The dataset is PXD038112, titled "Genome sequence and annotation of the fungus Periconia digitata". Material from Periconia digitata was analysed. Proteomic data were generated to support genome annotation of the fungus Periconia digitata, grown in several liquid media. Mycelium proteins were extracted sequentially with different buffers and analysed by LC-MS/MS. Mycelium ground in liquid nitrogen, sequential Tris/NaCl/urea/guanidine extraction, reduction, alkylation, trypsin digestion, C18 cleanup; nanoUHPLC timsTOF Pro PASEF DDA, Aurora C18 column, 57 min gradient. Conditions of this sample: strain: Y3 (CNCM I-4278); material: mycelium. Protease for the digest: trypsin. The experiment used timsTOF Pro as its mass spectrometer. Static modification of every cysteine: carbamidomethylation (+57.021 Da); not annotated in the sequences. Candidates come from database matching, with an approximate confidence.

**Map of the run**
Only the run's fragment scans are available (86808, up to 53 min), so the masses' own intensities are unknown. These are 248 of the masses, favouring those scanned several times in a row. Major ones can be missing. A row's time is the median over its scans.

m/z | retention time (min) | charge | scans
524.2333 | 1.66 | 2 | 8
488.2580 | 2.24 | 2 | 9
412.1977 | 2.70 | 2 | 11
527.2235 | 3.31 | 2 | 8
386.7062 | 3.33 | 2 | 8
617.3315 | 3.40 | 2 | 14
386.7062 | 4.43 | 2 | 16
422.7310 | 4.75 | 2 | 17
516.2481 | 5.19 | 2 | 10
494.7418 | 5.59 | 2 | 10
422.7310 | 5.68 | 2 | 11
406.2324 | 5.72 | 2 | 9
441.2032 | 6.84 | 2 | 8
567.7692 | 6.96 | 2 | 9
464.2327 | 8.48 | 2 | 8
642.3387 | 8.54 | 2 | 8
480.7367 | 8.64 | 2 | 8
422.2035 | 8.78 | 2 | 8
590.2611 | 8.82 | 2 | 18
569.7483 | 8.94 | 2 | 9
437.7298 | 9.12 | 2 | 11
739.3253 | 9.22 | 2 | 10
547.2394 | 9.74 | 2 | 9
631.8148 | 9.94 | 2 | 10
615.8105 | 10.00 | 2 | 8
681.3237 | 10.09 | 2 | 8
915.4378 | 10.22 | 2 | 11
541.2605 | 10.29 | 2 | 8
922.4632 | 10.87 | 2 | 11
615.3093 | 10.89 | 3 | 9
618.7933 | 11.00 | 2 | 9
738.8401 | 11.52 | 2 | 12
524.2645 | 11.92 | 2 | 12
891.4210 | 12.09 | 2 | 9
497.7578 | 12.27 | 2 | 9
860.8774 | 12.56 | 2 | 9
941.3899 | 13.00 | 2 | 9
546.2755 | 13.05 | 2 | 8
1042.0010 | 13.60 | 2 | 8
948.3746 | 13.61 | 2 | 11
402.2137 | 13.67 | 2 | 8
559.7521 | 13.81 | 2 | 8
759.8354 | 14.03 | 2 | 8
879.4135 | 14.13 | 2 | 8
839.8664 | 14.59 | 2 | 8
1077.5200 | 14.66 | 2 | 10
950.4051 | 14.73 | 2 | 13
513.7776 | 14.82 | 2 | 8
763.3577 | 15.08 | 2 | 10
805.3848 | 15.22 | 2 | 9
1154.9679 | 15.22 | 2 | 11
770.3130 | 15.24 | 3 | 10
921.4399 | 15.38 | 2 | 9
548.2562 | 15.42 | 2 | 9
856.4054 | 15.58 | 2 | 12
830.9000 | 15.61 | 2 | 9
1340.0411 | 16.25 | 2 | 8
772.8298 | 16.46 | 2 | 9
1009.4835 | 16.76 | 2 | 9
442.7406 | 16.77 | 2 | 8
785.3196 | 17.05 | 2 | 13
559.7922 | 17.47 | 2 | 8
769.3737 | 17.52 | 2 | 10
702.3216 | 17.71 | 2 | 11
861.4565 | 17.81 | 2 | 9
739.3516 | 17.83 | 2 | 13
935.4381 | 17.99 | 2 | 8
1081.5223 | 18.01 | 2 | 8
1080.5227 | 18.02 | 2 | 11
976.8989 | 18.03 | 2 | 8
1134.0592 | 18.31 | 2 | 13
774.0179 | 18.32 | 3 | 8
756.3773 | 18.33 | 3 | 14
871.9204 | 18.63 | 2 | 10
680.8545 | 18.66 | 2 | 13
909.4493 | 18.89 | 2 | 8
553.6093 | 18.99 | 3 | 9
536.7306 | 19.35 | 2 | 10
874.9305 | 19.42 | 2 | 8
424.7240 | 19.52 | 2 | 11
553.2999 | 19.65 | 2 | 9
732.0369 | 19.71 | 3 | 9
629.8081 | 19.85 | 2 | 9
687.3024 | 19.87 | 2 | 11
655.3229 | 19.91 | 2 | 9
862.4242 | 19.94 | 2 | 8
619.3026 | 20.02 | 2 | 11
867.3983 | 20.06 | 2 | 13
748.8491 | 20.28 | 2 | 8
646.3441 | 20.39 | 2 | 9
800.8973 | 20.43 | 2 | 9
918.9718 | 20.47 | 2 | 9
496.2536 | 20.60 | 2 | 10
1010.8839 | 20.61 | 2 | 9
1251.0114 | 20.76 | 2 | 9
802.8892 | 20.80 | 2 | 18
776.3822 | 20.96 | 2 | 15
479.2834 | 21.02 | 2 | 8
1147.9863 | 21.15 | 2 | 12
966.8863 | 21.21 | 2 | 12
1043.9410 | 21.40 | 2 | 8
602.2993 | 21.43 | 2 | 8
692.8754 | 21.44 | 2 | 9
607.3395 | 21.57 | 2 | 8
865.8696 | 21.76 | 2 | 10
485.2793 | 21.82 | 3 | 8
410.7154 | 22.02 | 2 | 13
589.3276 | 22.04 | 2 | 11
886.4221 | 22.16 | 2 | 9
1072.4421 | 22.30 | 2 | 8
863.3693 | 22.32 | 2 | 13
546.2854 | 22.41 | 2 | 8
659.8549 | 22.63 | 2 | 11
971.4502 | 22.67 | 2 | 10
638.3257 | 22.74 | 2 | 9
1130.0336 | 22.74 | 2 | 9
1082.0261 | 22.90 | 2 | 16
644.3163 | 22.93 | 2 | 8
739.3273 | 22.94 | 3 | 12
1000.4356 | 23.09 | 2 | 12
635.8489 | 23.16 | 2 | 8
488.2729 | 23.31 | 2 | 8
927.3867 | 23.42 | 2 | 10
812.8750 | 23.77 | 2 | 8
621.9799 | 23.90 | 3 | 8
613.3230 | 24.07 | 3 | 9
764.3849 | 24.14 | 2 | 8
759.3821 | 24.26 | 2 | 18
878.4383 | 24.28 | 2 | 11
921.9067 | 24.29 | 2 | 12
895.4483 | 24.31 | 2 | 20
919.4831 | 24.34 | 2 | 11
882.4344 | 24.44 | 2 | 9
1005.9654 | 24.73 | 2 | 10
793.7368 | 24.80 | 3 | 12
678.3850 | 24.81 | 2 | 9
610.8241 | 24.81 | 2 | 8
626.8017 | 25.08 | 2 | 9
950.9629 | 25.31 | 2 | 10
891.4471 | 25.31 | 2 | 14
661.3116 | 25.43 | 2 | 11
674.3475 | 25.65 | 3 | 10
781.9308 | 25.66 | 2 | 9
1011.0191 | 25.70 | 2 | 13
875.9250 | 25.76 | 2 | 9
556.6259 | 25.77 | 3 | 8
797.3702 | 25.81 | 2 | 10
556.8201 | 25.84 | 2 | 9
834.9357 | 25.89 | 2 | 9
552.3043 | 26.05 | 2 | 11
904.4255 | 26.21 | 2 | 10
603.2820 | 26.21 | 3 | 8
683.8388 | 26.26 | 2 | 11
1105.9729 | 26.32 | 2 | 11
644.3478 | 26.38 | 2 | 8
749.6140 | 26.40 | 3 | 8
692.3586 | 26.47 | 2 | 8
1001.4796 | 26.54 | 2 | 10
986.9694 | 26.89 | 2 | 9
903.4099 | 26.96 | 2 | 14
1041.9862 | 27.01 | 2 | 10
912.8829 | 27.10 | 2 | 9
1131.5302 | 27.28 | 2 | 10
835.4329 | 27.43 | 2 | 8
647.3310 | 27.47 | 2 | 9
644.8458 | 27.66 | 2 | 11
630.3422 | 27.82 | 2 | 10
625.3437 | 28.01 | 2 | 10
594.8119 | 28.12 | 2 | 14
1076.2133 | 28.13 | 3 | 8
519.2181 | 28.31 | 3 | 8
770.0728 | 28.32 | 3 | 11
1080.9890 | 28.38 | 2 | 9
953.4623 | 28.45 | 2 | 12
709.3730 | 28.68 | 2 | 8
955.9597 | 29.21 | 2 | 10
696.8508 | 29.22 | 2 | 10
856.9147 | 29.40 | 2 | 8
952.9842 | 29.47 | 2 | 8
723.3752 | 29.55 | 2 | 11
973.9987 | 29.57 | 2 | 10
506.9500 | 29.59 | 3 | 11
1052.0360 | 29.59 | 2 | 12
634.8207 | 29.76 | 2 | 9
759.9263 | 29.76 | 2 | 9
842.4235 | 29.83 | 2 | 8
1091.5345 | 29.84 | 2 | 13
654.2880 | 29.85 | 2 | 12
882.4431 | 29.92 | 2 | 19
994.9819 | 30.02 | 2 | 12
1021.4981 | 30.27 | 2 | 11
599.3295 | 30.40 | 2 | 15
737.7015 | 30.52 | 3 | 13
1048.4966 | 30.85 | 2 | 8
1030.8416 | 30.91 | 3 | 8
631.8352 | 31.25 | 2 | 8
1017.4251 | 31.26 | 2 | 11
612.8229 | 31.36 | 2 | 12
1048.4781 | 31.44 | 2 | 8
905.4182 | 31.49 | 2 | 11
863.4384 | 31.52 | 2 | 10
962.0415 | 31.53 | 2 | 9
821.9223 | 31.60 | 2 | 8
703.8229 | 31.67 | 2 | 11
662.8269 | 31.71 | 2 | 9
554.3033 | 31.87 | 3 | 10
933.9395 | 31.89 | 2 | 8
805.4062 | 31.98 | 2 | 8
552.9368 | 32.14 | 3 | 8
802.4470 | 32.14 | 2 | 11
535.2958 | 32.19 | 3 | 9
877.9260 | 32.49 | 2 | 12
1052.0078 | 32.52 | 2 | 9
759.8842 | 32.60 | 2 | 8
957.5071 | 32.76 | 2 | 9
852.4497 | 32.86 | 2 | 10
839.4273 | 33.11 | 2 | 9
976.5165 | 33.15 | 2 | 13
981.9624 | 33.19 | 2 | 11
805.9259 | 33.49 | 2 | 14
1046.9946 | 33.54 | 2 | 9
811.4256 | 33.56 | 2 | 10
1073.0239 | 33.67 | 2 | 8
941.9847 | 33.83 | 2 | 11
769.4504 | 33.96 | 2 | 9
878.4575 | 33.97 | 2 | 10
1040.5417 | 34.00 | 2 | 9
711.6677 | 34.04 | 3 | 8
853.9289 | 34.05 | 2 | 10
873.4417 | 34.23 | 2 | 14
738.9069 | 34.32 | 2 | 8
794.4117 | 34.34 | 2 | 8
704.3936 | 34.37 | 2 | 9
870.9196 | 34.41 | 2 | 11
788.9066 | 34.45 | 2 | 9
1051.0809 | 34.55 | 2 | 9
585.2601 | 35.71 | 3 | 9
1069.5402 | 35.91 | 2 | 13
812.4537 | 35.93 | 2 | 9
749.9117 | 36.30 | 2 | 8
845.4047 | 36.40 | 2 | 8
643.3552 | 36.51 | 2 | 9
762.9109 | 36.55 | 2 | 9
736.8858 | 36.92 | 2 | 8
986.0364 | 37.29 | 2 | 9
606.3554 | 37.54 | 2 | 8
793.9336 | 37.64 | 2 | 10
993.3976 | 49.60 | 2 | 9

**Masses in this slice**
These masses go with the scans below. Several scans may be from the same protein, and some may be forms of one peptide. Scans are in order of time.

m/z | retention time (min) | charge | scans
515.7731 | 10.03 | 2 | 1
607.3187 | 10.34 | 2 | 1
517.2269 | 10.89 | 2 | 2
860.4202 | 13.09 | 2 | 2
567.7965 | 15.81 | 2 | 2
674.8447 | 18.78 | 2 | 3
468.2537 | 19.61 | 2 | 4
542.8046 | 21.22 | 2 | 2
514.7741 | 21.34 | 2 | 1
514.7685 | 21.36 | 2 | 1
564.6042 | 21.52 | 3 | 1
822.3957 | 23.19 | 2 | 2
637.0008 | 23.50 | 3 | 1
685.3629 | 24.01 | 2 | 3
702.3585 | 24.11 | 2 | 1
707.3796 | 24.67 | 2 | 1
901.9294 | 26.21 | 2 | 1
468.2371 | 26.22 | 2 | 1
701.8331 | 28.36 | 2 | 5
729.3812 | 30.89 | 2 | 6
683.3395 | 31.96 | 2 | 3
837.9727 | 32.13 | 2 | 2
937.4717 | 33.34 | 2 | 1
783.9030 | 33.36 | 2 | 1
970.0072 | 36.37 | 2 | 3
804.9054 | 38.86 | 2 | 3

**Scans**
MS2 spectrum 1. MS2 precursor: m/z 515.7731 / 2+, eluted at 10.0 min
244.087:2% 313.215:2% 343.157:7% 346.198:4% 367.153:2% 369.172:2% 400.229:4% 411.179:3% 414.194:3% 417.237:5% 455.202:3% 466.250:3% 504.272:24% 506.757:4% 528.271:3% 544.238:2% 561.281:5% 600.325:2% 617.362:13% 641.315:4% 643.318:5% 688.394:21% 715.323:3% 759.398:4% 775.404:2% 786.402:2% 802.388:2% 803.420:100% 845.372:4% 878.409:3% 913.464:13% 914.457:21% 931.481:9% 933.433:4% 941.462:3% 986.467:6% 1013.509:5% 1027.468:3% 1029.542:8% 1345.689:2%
Assignment: VQDAISAAQK (fairly confident, 95%)
Protein: NAD(P)-binding protein (PDIGIT_LOCUS453, A0A9W4U236)
Fragment assignments: y4 = 417.237, y5 = 504.272, y6 = 617.362, y7 = 688.394, y8 = 803.420, y9 = 931.481, y9(2+) = 466.250, b3 = 343.157, b4 = 414.194, y6-NH3 = 600.325, y8-NH3 = 786.402, y9-H2O = 913.464, y9-NH3 = 914.457

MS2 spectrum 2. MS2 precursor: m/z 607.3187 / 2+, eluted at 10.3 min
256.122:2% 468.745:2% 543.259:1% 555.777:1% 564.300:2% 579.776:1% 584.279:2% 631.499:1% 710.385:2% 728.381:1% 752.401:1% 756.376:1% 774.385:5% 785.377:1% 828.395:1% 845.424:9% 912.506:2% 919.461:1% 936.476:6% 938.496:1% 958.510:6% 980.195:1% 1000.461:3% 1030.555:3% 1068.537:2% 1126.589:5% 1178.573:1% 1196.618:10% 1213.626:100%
Assignment: SPALANRPEMK (confident, 99%)
Protein: Ribosomal protein S12 (PDIGIT_LOCUS15275, A0A9W4UVS2)
Fragment assignments: y6 = 774.385, y7 = 845.424, y8 = 958.510, y10 = 1126.589, b3 = 256.122, b7 = 710.385, b9 = 936.476, b9(2+) = 468.745, y6-H2O = 756.376, y7-NH3 = 828.395, b9-NH3 = 919.461, prec = 1213.626

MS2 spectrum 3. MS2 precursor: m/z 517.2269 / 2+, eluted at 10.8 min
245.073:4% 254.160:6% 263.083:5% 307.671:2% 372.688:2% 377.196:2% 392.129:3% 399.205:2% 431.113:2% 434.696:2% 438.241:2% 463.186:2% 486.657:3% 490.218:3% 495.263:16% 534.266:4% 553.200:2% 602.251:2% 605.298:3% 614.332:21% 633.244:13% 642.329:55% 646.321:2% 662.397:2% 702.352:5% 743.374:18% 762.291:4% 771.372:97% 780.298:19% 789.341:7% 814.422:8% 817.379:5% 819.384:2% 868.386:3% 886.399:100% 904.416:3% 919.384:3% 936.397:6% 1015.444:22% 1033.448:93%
Assignment: PRPSGFEDE (confident, 99%)
Protein: NADH-ubiquinone oxidoreductase 9.5 kDa subunit (PDIGIT_LOCUS14278, A0A9W4UUQ5)
Fragment assignments: y2 = 263.083, y3 = 392.129, y7 = 780.298, y8 = 936.397, b2 = 254.160, b4 = 438.241, b5 = 495.263, b6 = 642.329, b7 = 771.372, b8 = 886.399, y2-H2O = 245.073, y7-H2O = 762.291, b8-H2O = 868.386, b8-H2O(2+) = 434.696, a6 = 614.332, a7 = 743.374, prec = 1033.448, internal-PSGFED = 633.244

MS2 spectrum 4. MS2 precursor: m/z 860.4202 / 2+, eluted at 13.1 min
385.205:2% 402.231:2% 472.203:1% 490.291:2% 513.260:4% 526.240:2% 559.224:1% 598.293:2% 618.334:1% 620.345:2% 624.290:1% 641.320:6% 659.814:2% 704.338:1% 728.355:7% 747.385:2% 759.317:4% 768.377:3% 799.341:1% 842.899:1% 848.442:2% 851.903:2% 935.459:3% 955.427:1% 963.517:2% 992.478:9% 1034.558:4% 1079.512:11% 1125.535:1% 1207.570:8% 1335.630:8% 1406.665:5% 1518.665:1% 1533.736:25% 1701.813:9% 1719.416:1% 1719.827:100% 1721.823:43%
Assignment: ALEAQQSGSTEQTELK (confident, 99%)
Protein: ATP phosphoribosyltransferase (PDIGIT_LOCUS14920, A0A9W4XV10)
Fragment assignments: y4 = 490.291, y5 = 618.334, y6 = 747.385, y7 = 848.442, y8 = 935.459, y9 = 992.478, y10 = 1079.512, y11 = 1207.570, y12 = 1335.630, y13 = 1406.665, b4 = 385.205, b5 = 513.260, b6 = 641.320, b7 = 728.355, y12-NH3(2+) = 659.814, y14-NH3 = 1518.665, b6-NH3 = 624.290, b10-H2O = 955.427, prec-NH3(2+) = 851.903, prec = 1719.827

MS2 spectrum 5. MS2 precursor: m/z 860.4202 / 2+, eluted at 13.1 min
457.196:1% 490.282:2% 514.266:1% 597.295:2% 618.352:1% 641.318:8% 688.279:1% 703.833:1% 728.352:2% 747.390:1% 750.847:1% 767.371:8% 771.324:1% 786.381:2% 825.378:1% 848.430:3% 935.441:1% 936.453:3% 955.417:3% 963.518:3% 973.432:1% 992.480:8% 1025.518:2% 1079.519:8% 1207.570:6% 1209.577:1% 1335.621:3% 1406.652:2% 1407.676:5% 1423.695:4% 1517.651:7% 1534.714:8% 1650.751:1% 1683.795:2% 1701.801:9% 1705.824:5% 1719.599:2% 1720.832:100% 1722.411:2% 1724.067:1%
The same precursor as scan 4 and at about the same time. Recurring here: that scan's y4, y6, y7, y9, y10, y11, y12 and y13.
Assignment: ALEAQQSGSTEQTELK (confident, 99%)
Protein: ATP phosphoribosyltransferase (PDIGIT_LOCUS14920, A0A9W4XV10)
Fragment assignments: y4 = 490.282, y6 = 747.390, y7 = 848.430, y9 = 992.480, y10 = 1079.519, y11 = 1207.570, y12 = 1335.621, y13 = 1406.652, y13(2+) = 703.833, b6 = 641.318, b7 = 728.352, b8-H2O = 767.371

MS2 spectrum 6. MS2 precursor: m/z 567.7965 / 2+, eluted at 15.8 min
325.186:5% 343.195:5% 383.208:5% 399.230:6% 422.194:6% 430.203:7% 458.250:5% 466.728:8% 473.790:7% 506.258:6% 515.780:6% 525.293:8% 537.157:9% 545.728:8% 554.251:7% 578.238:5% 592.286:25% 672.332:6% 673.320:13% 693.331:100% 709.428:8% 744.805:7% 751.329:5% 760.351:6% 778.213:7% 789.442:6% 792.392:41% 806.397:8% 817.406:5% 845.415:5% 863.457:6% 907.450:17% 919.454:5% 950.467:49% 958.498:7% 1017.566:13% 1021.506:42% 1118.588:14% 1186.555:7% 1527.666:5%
Assignment: IASAVTGICSR (confident, 99%)
Protein: CFEM domain-containing protein (PDIGIT_LOCUS13343, A0A9W4USZ2)
Fragment assignments: y5 = 592.286, y6 = 693.331, y7 = 792.392, y9 = 950.467, y10 = 1021.506, b4 = 343.195, y8-H2O = 845.415, y9-H2O(2+) = 466.728, b4-H2O = 325.186, b6-H2O = 525.293

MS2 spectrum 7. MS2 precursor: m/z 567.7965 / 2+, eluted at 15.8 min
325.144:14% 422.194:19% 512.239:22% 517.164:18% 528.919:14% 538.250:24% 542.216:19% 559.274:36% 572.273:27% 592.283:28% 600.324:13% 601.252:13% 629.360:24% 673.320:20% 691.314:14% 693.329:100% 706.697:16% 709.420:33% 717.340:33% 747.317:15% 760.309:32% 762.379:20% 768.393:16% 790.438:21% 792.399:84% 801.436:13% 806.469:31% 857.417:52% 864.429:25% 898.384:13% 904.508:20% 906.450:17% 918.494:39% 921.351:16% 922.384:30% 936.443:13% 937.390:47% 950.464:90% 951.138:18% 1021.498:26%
Same precursor as scan 6 and at about the same time. Shared peaks include that scan's y5, y6, y7, y9 and y10.
Assignment: IASAVTGICSR (confident, 99%)
Protein: CFEM domain-containing protein (PDIGIT_LOCUS13343, A0A9W4USZ2)
Fragment assignments: y5 = 592.283, y6 = 693.329, y7 = 792.399, y9 = 950.464, y10 = 1021.498, b7 = 600.324, prec-NH3(2+) = 559.274

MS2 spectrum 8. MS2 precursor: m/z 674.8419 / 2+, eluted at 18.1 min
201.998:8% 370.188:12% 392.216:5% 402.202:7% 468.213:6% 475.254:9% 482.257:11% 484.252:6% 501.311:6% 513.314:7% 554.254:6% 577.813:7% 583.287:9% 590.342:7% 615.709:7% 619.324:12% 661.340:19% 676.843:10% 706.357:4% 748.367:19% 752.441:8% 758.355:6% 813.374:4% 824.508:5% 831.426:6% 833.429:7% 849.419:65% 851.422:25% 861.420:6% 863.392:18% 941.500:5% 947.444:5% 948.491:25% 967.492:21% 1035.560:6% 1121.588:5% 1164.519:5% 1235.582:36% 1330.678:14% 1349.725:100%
Assignment: IAESVTSCVVQR (confident, 99%)
Protein: CFEM domain-containing protein (PDIGIT_LOCUS13343, A0A9W4USZ2)
Fragment assignments: y4 = 501.311, y5 = 661.340, y6 = 748.367, y7 = 849.419, y8 = 948.491, b9 = 947.444, b5-H2O = 482.257

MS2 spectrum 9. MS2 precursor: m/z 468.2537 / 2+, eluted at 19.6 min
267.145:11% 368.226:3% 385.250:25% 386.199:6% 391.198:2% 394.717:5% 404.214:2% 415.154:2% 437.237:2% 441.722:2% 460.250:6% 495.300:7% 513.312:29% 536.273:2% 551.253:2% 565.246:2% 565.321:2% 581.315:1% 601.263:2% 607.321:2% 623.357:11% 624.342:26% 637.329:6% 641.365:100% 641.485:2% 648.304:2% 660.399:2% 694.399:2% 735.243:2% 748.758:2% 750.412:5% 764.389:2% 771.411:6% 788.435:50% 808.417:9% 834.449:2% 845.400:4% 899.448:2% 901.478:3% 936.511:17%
Assignment: FFQQPLR (confident, 99%)
Protein: NADH-ubiquinone oxidoreductase 9.5 kDa subunit (PDIGIT_LOCUS14278, A0A9W4UUQ5)
Fragment assignments: y3 = 385.250, y4 = 513.312, y5 = 641.365, y6 = 788.435, y6(2+) = 394.717, b4 = 551.253, b5 = 648.304, y3-NH3 = 368.226, y4-H2O = 495.300, y5-NH3 = 624.342, y6-NH3 = 771.411, y6-NH3(2+) = 386.199, a2 = 267.145

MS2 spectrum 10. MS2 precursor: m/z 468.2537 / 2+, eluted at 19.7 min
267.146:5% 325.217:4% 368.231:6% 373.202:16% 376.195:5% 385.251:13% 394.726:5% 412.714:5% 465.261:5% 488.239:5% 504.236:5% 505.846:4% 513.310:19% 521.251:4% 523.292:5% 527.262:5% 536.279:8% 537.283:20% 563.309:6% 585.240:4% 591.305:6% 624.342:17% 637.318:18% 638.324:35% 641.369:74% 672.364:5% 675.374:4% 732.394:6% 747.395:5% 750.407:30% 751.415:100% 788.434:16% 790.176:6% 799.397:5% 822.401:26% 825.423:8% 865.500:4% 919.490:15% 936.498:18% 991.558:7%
Same precursor as scan 9 and at about the same time. Recurring here: that scan's y3, y4, y5, y6 and y6(2+).
Assignment: FFQQPLR (confident, 98%)
Protein: NADH-ubiquinone oxidoreductase 9.5 kDa subunit (PDIGIT_LOCUS14278, A0A9W4UUQ5)
Fragment assignments: y3 = 385.251, y4 = 513.310, y5 = 641.369, y6 = 788.434, y6(2+) = 394.726, y3-NH3 = 368.231, y5-NH3 = 624.342, a2 = 267.146

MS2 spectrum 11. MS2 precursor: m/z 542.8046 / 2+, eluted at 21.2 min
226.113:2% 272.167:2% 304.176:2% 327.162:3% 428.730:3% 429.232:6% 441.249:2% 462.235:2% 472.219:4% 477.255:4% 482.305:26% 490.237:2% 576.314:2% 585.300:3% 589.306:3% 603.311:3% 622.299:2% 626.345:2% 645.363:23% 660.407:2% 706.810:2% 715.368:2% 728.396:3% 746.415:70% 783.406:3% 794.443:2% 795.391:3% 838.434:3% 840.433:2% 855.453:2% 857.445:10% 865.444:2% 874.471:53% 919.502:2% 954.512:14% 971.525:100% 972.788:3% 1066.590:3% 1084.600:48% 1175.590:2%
Assignment: IPQTYPIPR (confident, 99%)
Protein: NADH-ubiquinone oxidoreductase 9.5 kDa subunit (PDIGIT_LOCUS14278, A0A9W4UUQ5)
Fragment assignments: y2 = 272.167, y4 = 482.305, y5 = 645.363, y6 = 746.415, y7 = 874.471, y8 = 971.525, b5 = 603.311, y7-NH3 = 857.445, y7-H2O(2+) = 428.730, y8-H2O(2+) = 477.255, b5-H2O = 585.300, prec = 1084.600, internal-PQT = 327.162

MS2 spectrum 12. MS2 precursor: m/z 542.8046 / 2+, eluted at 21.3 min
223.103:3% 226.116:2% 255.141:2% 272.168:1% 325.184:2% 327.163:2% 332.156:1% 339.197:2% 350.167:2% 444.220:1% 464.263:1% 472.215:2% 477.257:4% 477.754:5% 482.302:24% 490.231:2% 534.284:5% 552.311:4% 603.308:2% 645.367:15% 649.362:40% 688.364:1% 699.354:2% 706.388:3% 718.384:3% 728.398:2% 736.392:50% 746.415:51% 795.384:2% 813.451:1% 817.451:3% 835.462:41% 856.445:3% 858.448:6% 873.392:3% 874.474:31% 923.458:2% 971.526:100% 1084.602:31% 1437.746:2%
Same precursor as scan 11 and at about the same time. Recurring here: scan 11's b5, y2, y4, y5, y6, y7 and y8.
Assignment: IPQTYPIPR (confident, 99%)
Protein: NADH-ubiquinone oxidoreductase 9.5 kDa subunit (PDIGIT_LOCUS14278, A0A9W4UUQ5)
Fragment assignments: y2 = 272.168, y4 = 482.302, y5 = 645.367, y6 = 746.415, y7 = 874.474, y8 = 971.526, b3 = 339.197, b5 = 603.308, b7 = 813.451, y2-NH3 = 255.141, y6-H2O = 728.398, y8-H2O(2+) = 477.257, y8-NH3(2+) = 477.754, prec-NH3(2+) = 534.284, prec = 1084.602, internal-PQ = 226.116, internal-PQT = 327.163

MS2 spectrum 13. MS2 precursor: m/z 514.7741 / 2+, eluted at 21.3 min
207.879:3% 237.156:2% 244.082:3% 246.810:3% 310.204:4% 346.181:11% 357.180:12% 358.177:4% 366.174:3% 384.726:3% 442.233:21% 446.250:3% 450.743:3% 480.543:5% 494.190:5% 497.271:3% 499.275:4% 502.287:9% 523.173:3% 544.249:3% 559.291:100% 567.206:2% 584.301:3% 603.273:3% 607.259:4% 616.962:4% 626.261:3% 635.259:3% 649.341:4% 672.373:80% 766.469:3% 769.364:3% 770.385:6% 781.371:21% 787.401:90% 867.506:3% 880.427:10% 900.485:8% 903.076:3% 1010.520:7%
Assignment: GALDLGGVGNR (confident, 99%)
Protein: Ribosomal protein S12 (PDIGIT_LOCUS15275, A0A9W4UVS2)
Fragment assignments: y3 = 346.181, y6 = 559.291, y7 = 672.373, y8 = 787.401, y9 = 900.485, y9(2+) = 450.743, b7 = 584.301, y9-NH3(2+) = 442.233

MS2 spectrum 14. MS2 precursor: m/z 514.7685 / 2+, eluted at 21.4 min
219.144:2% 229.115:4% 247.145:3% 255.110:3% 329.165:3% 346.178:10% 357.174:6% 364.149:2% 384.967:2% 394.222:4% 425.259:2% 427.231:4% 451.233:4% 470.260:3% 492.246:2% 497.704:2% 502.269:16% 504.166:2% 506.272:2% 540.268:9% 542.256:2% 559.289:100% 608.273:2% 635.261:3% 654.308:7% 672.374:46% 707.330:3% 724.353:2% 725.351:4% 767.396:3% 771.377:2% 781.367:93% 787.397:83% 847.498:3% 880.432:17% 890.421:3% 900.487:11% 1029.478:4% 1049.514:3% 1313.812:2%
The same precursor as scan 13 and at about the same time. The peaks in common include scan 13's y3, y6, y7, y8 and y9.
Assignment: GALDLGGVGNR (confident, 99%)
Protein: Ribosomal protein S12 (PDIGIT_LOCUS15275, A0A9W4UVS2)
Fragment assignments: y3 = 346.178, y5 = 502.269, y6 = 559.289, y7 = 672.374, y8 = 787.397, y9 = 900.487, b4 = 357.174, b5 = 470.260, y6-NH3 = 542.256, internal-LD = 229.115

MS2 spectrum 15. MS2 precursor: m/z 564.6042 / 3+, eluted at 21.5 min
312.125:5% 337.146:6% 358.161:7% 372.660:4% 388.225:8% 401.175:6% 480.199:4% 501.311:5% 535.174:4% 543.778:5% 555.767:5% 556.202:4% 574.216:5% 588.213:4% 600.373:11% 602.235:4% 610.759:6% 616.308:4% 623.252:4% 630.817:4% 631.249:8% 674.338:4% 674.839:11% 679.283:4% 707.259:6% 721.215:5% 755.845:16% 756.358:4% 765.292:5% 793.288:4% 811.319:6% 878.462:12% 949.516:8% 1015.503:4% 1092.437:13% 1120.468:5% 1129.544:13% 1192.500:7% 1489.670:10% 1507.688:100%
Assignment: ALCSSSHAYDVIVGGR (confident, 99%)
Protein: NAD(P)-binding protein (PDIGIT_LOCUS453, A0A9W4U236)
Fragment assignments: y4 = 388.225, y5 = 501.311, y6 = 600.373, y8 = 878.462, y9 = 949.516, y10(2+) = 543.778, y12(2+) = 630.817, y13(2+) = 674.338, y14 = 1507.688, b10 = 1092.437, y14-H2O = 1489.670, b9-H2O(2+) = 480.199

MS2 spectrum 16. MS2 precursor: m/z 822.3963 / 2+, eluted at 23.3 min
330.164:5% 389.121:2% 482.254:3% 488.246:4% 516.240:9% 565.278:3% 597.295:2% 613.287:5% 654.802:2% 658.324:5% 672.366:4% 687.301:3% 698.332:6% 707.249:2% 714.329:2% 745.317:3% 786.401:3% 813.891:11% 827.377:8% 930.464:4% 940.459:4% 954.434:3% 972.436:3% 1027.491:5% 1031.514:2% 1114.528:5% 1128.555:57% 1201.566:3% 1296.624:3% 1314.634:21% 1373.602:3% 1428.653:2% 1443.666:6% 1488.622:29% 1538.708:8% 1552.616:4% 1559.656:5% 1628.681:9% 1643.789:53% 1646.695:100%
Assignment: SIEWPTGSNPGGSQVK (fairly confident, 90%)
Protein: Uncharacterized protein (PDIGIT_LOCUS12036, A0A9W4XSD3)
Fragment assignments: y7 = 672.366, y8 = 786.401, y10 = 930.464, y11 = 1031.514, y12 = 1128.555, y13 = 1314.634, y14 = 1443.666, b3 = 330.164, b4 = 516.240, b5 = 613.287, b6 = 714.329, b9 = 972.436, y13-H2O = 1296.624, b9-H2O = 954.434, a4 = 488.246, prec-NH3(2+) = 813.891, prec = 1643.789

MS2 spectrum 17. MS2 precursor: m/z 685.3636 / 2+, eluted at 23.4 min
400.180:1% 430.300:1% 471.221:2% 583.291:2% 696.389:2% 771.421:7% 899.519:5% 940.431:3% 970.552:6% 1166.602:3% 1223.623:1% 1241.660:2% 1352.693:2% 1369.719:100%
Assignment: DGNLAKPEDLIGK (confident, 99%)
Protein: ATP phosphoribosyltransferase (PDIGIT_LOCUS14920, A0A9W4XV10)
Fragment assignments: y4 = 430.300, y7 = 771.421, y8 = 899.519, y9 = 970.552, b4 = 400.180, b5 = 471.221, b9 = 940.431, b11 = 1166.602, b12 = 1223.623, prec = 1369.719

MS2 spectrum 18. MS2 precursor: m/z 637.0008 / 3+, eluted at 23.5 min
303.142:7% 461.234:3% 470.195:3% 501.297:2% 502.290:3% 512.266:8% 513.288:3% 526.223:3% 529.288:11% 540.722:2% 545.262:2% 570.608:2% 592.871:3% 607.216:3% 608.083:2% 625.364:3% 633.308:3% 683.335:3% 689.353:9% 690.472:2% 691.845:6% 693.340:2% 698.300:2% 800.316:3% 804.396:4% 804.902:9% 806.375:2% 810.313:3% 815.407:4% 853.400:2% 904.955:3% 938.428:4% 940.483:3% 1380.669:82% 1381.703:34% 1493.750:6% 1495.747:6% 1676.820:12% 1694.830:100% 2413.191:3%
Assignment: TLSNIPETNHINDITAR (fairly confident, 85%); alternatively other (doubtful, 15%)
Protein: Large ribosomal subunit protein bL17m (PDIGIT_LOCUS11410, A0A9W4UP84)
Fragment assignments: y6 = 689.353, y12 = 1380.669, y13 = 1493.750, y14(2+) = 804.396, y15 = 1694.830, b5 = 529.288, y8-H2O(2+) = 461.234, y11-H2O(2+) = 633.308, y15-H2O = 1676.820, b5-NH3 = 512.266, b10-H2O(2+) = 545.262, a5 = 501.297

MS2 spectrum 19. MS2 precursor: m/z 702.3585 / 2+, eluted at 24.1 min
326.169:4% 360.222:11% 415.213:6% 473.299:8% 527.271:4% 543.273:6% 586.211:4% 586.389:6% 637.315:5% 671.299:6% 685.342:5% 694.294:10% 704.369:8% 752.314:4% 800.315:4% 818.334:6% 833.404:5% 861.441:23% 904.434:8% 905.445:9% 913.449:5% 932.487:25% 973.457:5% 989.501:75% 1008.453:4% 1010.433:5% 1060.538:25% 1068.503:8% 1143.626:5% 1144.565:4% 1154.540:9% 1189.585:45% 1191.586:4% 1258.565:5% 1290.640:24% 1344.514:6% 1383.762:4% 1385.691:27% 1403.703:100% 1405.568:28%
Assignment: LTEAGACDILVNK (confident, 99%)
Protein: ATP phosphoribosyltransferase (PDIGIT_LOCUS14920, A0A9W4XV10)
Fragment assignments: y3 = 360.222, y4 = 473.299, y5 = 586.389, y7 = 861.441, y8 = 932.487, y9 = 989.501, y10 = 1060.538, y11 = 1189.585, y12 = 1290.640, b4 = 415.213, b6 = 543.273, b8 = 818.334, y12-NH3(2+) = 637.315, b3-H2O = 326.169, b8-H2O = 800.315, prec = 1403.703

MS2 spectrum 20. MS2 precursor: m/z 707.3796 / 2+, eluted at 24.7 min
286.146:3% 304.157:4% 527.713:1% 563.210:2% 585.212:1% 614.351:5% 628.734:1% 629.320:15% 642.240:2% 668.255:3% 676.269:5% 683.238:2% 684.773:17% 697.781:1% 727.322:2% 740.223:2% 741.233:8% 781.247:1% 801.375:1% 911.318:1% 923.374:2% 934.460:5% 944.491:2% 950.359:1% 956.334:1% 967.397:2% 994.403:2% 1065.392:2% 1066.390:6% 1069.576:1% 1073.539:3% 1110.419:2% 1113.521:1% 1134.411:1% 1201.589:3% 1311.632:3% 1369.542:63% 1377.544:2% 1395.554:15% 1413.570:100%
Assignment: IVQECGLPLTGAR (leaning, 70%); alternatively other (doubtful, 30%)
Protein: Succinyl-CoA:3-ketoacid-coenzyme A transferase (PDIGIT_LOCUS9844, A0A9W4XM72), if the peptide is right
Fragment assignments: y6 = 614.351, y9 = 944.491, y10 = 1073.539, y11 = 1201.589, y3-NH3 = 286.146

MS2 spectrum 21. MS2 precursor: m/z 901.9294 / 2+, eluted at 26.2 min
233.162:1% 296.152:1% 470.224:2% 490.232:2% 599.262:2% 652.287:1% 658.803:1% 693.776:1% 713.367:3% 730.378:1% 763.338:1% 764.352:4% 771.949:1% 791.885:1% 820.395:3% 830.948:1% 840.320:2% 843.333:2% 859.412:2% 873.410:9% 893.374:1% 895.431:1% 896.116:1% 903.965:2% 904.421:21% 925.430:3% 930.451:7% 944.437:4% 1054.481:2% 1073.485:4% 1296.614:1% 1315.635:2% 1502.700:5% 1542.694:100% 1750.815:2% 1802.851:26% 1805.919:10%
Assignment: FIPESGVEAPANTPMDK (fairly confident, 90%)
Protein: Large ribosomal subunit protein bL17m (PDIGIT_LOCUS11410, A0A9W4UP84)
Fragment assignments: y4 = 490.232, y8 = 873.410, y9 = 944.437, y10 = 1073.485, y13(2+) = 658.803, y15 = 1542.694, b7 = 730.378, b8 = 859.412, b9 = 930.451, y15-NH3(2+) = 763.338, b13-NH3 = 1296.614, a2 = 233.162, prec = 1802.851, internal-PESGV = 470.224, internal-PESGVE = 599.262

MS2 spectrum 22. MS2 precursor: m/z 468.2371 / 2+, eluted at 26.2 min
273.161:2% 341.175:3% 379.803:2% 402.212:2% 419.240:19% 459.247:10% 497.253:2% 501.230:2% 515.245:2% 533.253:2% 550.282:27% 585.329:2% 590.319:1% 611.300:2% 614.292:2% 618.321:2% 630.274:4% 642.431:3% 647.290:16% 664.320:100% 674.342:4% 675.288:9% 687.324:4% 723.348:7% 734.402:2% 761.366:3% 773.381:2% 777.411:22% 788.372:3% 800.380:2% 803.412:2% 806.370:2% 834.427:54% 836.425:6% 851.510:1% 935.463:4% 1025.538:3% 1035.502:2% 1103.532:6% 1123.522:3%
Assignment: TGLNMLMR (confident, 99%)
Protein: NAD(P)-binding protein (PDIGIT_LOCUS453, A0A9W4U236)
Fragment assignments: y3 = 419.240, y4 = 550.282, y5 = 664.320, y6 = 777.411, y7 = 834.427, b7 = 761.366, y3-NH3 = 402.212, y4-NH3 = 533.253, y5-NH3 = 647.290

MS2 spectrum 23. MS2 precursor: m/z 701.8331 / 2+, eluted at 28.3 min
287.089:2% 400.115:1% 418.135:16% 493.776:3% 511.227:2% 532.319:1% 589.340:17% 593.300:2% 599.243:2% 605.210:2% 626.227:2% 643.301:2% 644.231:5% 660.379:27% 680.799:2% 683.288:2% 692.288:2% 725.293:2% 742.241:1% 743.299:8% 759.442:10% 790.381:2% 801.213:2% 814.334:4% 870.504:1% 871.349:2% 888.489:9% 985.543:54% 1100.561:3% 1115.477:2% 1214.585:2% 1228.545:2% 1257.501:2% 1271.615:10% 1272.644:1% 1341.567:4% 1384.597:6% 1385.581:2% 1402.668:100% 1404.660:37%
Assignment: MGGGDPEVAGPFIR (confident, 99%)
Protein: NAD(P)-binding protein (PDIGIT_LOCUS453, A0A9W4U236)
Fragment assignments: y4 = 532.319, y5 = 589.340, y6 = 660.379, y7 = 759.442, y8 = 888.489, y9 = 985.543, y10 = 1100.561, y12 = 1214.585, y13 = 1271.615, b5 = 418.135, b7 = 644.231, b8 = 743.299, b9 = 814.334, b10 = 871.349, b12 = 1115.477, b13 = 1228.545, b7-H2O = 626.227, b8-H2O = 725.293, prec = 1402.668

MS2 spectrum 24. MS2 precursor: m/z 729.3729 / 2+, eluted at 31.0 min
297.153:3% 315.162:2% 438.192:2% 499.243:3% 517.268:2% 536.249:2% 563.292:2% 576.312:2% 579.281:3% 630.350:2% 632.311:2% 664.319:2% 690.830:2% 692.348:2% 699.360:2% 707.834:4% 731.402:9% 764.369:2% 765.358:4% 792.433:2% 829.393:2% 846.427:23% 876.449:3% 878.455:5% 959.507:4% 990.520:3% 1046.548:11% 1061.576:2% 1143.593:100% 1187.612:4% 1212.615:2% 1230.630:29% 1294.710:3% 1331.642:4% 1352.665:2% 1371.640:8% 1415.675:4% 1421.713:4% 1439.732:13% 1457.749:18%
Assignment: unidentified

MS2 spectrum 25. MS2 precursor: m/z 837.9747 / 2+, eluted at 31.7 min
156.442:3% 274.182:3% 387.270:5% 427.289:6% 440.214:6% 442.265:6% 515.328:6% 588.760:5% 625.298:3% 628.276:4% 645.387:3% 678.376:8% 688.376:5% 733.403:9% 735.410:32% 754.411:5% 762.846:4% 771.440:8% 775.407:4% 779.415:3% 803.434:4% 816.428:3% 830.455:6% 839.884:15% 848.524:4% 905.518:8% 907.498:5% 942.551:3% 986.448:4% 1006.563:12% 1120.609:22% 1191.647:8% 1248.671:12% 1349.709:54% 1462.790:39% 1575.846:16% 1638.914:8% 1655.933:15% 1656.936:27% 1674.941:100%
Assignment: VLITGANTGIGYQIVR (confident, 99%)
Protein: NAD(P)-binding protein (PDIGIT_LOCUS453, A0A9W4U236)
Fragment assignments: y2 = 274.182, y3 = 387.270, y4 = 515.328, y6 = 735.410, y8 = 905.518, y9 = 1006.563, y10 = 1120.609, y11 = 1191.647, y12 = 1248.671, y13 = 1349.709, y14 = 1462.790, b4 = 427.289, prec = 1674.941

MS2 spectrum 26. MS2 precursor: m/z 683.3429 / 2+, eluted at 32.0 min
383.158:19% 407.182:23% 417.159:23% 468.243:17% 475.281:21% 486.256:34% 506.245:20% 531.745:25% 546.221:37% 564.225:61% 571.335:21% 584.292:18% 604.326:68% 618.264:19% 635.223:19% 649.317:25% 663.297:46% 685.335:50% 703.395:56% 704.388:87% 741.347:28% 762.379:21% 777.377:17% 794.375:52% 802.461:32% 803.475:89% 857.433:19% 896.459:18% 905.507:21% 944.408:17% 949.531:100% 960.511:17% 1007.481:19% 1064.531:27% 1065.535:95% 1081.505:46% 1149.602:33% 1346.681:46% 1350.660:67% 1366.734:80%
Assignment: TDAEFVVSEALGK (fairly confident, 90%)
Protein: Succinyl-CoA:3-ketoacid-coenzyme A transferase (PDIGIT_LOCUS9844, A0A9W4XM72)
Fragment assignments: y6 = 604.326, y7 = 703.395, y8 = 802.461, y9 = 949.531, y11 = 1149.602, b4 = 417.159, b5 = 564.225, b6 = 663.297, b5-H2O = 546.221

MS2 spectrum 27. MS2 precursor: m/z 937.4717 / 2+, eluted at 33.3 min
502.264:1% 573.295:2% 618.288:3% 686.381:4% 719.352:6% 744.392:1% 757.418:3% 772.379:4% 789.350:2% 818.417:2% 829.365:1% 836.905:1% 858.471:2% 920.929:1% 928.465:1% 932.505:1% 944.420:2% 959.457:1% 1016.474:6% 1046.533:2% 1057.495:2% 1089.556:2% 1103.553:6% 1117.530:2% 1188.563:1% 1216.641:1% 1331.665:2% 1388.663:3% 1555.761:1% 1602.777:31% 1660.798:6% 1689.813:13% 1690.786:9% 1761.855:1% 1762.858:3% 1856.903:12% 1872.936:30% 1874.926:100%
Assignment: AISPGFLATGLGGNPEMNK (confident, 99%)
Protein: NAD(P)-binding protein (PDIGIT_LOCUS453, A0A9W4U236)
Fragment assignments: y5 = 618.288, y7 = 789.350, y9 = 959.457, y10 = 1016.474, y11 = 1117.530, y12 = 1188.563, y16 = 1602.777, y17 = 1689.813, b6 = 573.295, b7 = 686.381, b8 = 757.418, b9 = 858.471, y17-NH3(2+) = 836.905, prec-H2O(2+) = 928.465

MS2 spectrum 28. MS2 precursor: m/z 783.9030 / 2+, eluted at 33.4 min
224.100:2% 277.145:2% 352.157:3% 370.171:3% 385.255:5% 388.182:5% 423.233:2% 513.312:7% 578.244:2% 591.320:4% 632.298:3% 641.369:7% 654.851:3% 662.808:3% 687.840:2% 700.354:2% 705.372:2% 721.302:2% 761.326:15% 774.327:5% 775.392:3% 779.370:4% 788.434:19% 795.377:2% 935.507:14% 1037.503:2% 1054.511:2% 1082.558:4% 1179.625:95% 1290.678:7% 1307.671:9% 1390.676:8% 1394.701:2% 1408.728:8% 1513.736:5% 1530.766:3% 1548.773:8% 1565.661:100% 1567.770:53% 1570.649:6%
Relative to scan 9, this peptide measures about 631.30 Da heavier. Recurring here: scan 9's y3, y4, y5 and y6.
Assignment: ASTQPFFFQQPLR (confident, 99%)
Protein: NADH-ubiquinone oxidoreductase 9.5 kDa subunit (PDIGIT_LOCUS14278, A0A9W4UUQ5)
Fragment assignments: y3 = 385.255, y4 = 513.312, y5 = 641.369, y6 = 788.434, y7 = 935.507, y8 = 1082.558, y9 = 1179.625, y10 = 1307.671, y11 = 1408.728, b4 = 388.182, b6 = 632.298, b7 = 779.370, b9 = 1054.511, y10-NH3 = 1290.678, b4-H2O = 370.171, prec-NH3(2+) = 775.392, internal-PFFFQQ = 795.377

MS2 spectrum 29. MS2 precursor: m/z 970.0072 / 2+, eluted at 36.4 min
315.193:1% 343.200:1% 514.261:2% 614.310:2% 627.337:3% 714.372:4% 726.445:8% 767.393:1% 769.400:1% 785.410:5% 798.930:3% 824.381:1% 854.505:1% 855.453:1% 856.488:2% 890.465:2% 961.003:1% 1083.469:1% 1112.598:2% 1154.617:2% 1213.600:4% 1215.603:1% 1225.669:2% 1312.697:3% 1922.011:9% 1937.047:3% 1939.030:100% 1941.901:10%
Assignment: not identified

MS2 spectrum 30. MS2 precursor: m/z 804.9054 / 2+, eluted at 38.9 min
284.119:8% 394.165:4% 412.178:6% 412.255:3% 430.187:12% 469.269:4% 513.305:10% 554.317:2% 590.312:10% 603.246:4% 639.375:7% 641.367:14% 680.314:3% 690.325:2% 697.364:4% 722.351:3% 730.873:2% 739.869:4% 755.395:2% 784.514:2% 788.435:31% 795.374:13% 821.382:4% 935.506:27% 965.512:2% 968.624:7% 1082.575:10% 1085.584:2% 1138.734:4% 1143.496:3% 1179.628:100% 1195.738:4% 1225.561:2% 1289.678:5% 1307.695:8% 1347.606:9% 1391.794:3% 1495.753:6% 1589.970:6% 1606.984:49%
Relative to scan 28, this peptide measures about 42.00 Da heavier. Recurring here: that scan's y4, y5, y6, y7, y8, y9 and y10. Moved by the same mass: that scan's b4 to 430.187, b7 to 821.382.
Assignment: [Acetyl]-ASTQPFFFQQPLR (confident, 99%)
Protein: NADH-ubiquinone oxidoreductase 9.5 kDa subunit (PDIGIT_LOCUS14278, A0A9W4UUQ5)
Fragment assignments: y4 = 513.305, y5 = 641.367, y6 = 788.435, y7 = 935.506, y8 = 1082.575, y9 = 1179.628, y9(2+) = 590.312, y10 = 1307.695, y12 = 1495.753, b4 = 430.187, b7 = 821.382, y12-NH3(2+) = 739.869, b3-H2O = 284.119, b4-H2O = 412.178, internal-PFFFQQ = 795.374

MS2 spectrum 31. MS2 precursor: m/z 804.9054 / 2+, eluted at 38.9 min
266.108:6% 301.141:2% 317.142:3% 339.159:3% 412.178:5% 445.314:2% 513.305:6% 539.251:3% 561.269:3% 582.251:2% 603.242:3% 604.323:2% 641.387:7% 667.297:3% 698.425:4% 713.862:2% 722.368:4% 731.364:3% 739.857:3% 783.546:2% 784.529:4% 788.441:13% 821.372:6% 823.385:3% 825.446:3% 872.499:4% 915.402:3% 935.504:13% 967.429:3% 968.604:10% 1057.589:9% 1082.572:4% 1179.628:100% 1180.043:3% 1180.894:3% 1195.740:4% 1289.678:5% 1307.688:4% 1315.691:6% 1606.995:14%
The same precursor as scan 30 and at about the same time. The peaks in common include scan 30's b7, y4, y6, y7, y8, y9 and y10.
Assignment: [Acetyl]-ASTQPFFFQQPLR (confident, 99%)
Protein: NADH-ubiquinone oxidoreductase 9.5 kDa subunit (PDIGIT_LOCUS14278, A0A9W4UUQ5)
Fragment assignments: y4 = 513.305, y6 = 788.441, y7 = 935.504, y8 = 1082.572, y9 = 1179.628, y10 = 1307.688, b7 = 821.372, y12-NH3(2+) = 739.857, b4-H2O = 412.178, internal-STQ = 317.142

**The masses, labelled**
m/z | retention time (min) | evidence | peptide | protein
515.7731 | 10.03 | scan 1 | VQDAISAAQK | NAD(P)-binding protein (A0A9W4U236)
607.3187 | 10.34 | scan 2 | SPALANRPEMK | Ribosomal protein S12 (A0A9W4UVS2)
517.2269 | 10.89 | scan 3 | PRPSGFEDE | NADH-ubiquinone oxidoreductase 9.5 kDa subunit (A0A9W4UUQ5)
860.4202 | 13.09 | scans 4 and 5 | ALEAQQSGSTEQTELK | ATP phosphoribosyltransferase (A0A9W4XV10)
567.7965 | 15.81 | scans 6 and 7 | IASAVTGICSR | CFEM domain-containing protein (A0A9W4USZ2)
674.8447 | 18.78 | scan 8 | IAESVTSCVVQR | CFEM domain-containing protein (A0A9W4USZ2)
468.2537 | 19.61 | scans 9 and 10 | FFQQPLR | NADH-ubiquinone oxidoreductase 9.5 kDa subunit (A0A9W4UUQ5)
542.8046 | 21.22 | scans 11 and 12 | IPQTYPIPR | NADH-ubiquinone oxidoreductase 9.5 kDa subunit (A0A9W4UUQ5)
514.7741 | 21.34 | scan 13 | GALDLGGVGNR | Ribosomal protein S12 (A0A9W4UVS2)
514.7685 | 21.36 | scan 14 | GALDLGGVGNR | Ribosomal protein S12 (A0A9W4UVS2)
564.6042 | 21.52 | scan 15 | ALCSSSHAYDVIVGGR | NAD(P)-binding protein (A0A9W4U236)
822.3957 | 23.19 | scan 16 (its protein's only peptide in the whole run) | SIEWPTGSNPGGSQVK | Uncharacterized protein (A0A9W4XSD3) (rests on one peptide)
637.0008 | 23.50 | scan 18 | TLSNIPETNHINDITAR | Large ribosomal subunit protein bL17m (A0A9W4UP84)
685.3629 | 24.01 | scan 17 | DGNLAKPEDLIGK | ATP phosphoribosyltransferase (A0A9W4XV10)
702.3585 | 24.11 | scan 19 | LTEAGACDILVNK | ATP phosphoribosyltransferase (A0A9W4XV10)
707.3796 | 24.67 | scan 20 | IVQECGLPLTGAR (uncertain) | Succinyl-CoA:3-ketoacid-coenzyme A transferase (A0A9W4XM72), if the peptide is right
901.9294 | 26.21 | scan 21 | FIPESGVEAPANTPMDK | Large ribosomal subunit protein bL17m (A0A9W4UP84)
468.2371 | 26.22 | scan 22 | TGLNMLMR | NAD(P)-binding protein (A0A9W4U236)
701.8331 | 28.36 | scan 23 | MGGGDPEVAGPFIR | NAD(P)-binding protein (A0A9W4U236)
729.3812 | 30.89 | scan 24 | unlabelled | -
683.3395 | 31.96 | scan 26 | TDAEFVVSEALGK | Succinyl-CoA:3-ketoacid-coenzyme A transferase (A0A9W4XM72)
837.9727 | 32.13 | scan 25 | VLITGANTGIGYQIVR | NAD(P)-binding protein (A0A9W4U236)
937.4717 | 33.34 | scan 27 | AISPGFLATGLGGNPEMNK | NAD(P)-binding protein (A0A9W4U236)
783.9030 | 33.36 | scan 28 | ASTQPFFFQQPLR | NADH-ubiquinone oxidoreductase 9.5 kDa subunit (A0A9W4UUQ5)
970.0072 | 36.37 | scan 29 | unlabelled | -
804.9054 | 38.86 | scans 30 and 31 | [Acetyl]-ASTQPFFFQQPLR | NADH-ubiquinone oxidoreductase 9.5 kDa subunit (A0A9W4UUQ5)

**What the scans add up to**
- Scans 1, 15, 22, 23, 25 and 27: 6 peptides of NAD(P)-binding protein (PDIGIT_LOCUS453, A0A9W4U236). These scans cover residues 6-37, 42-51, 186-193, 208-226 and 228-241 of its 264 residues.
- Scans 2, 13 and 14: 2 peptides of Ribosomal protein S12 (PDIGIT_LOCUS15275, A0A9W4UVS2). These scans cover residues 134-144 and 213-223 of its 238 residues.
- Scans 3, 9, 10, 11, 12, 28, 30 and 31: 4 peptides of NADH-ubiquinone oxidoreductase 9.5 kDa subunit (PDIGIT_LOCUS14278, A0A9W4UUQ5). These scans cover residues 2-14, 58-66 and 70-78 of its 78 residues.
- Scans 4, 5, 17 and 19: 3 peptides of ATP phosphoribosyltransferase (PDIGIT_LOCUS14920, A0A9W4XV10). These scans cover residues 116-128, 144-159 and 290-302 of its 310 residues.
- Scans 6, 7 and 8: 2 peptides of CFEM domain-containing protein (PDIGIT_LOCUS13343, A0A9W4USZ2). These scans cover residues 60-71 and 80-90 of its 161 residues.
- Scans 18 and 21: 2 peptides of Large ribosomal subunit protein bL17m (PDIGIT_LOCUS11410, A0A9W4UP84). These scans cover residues 132-148 and 216-232 of its 262 residues.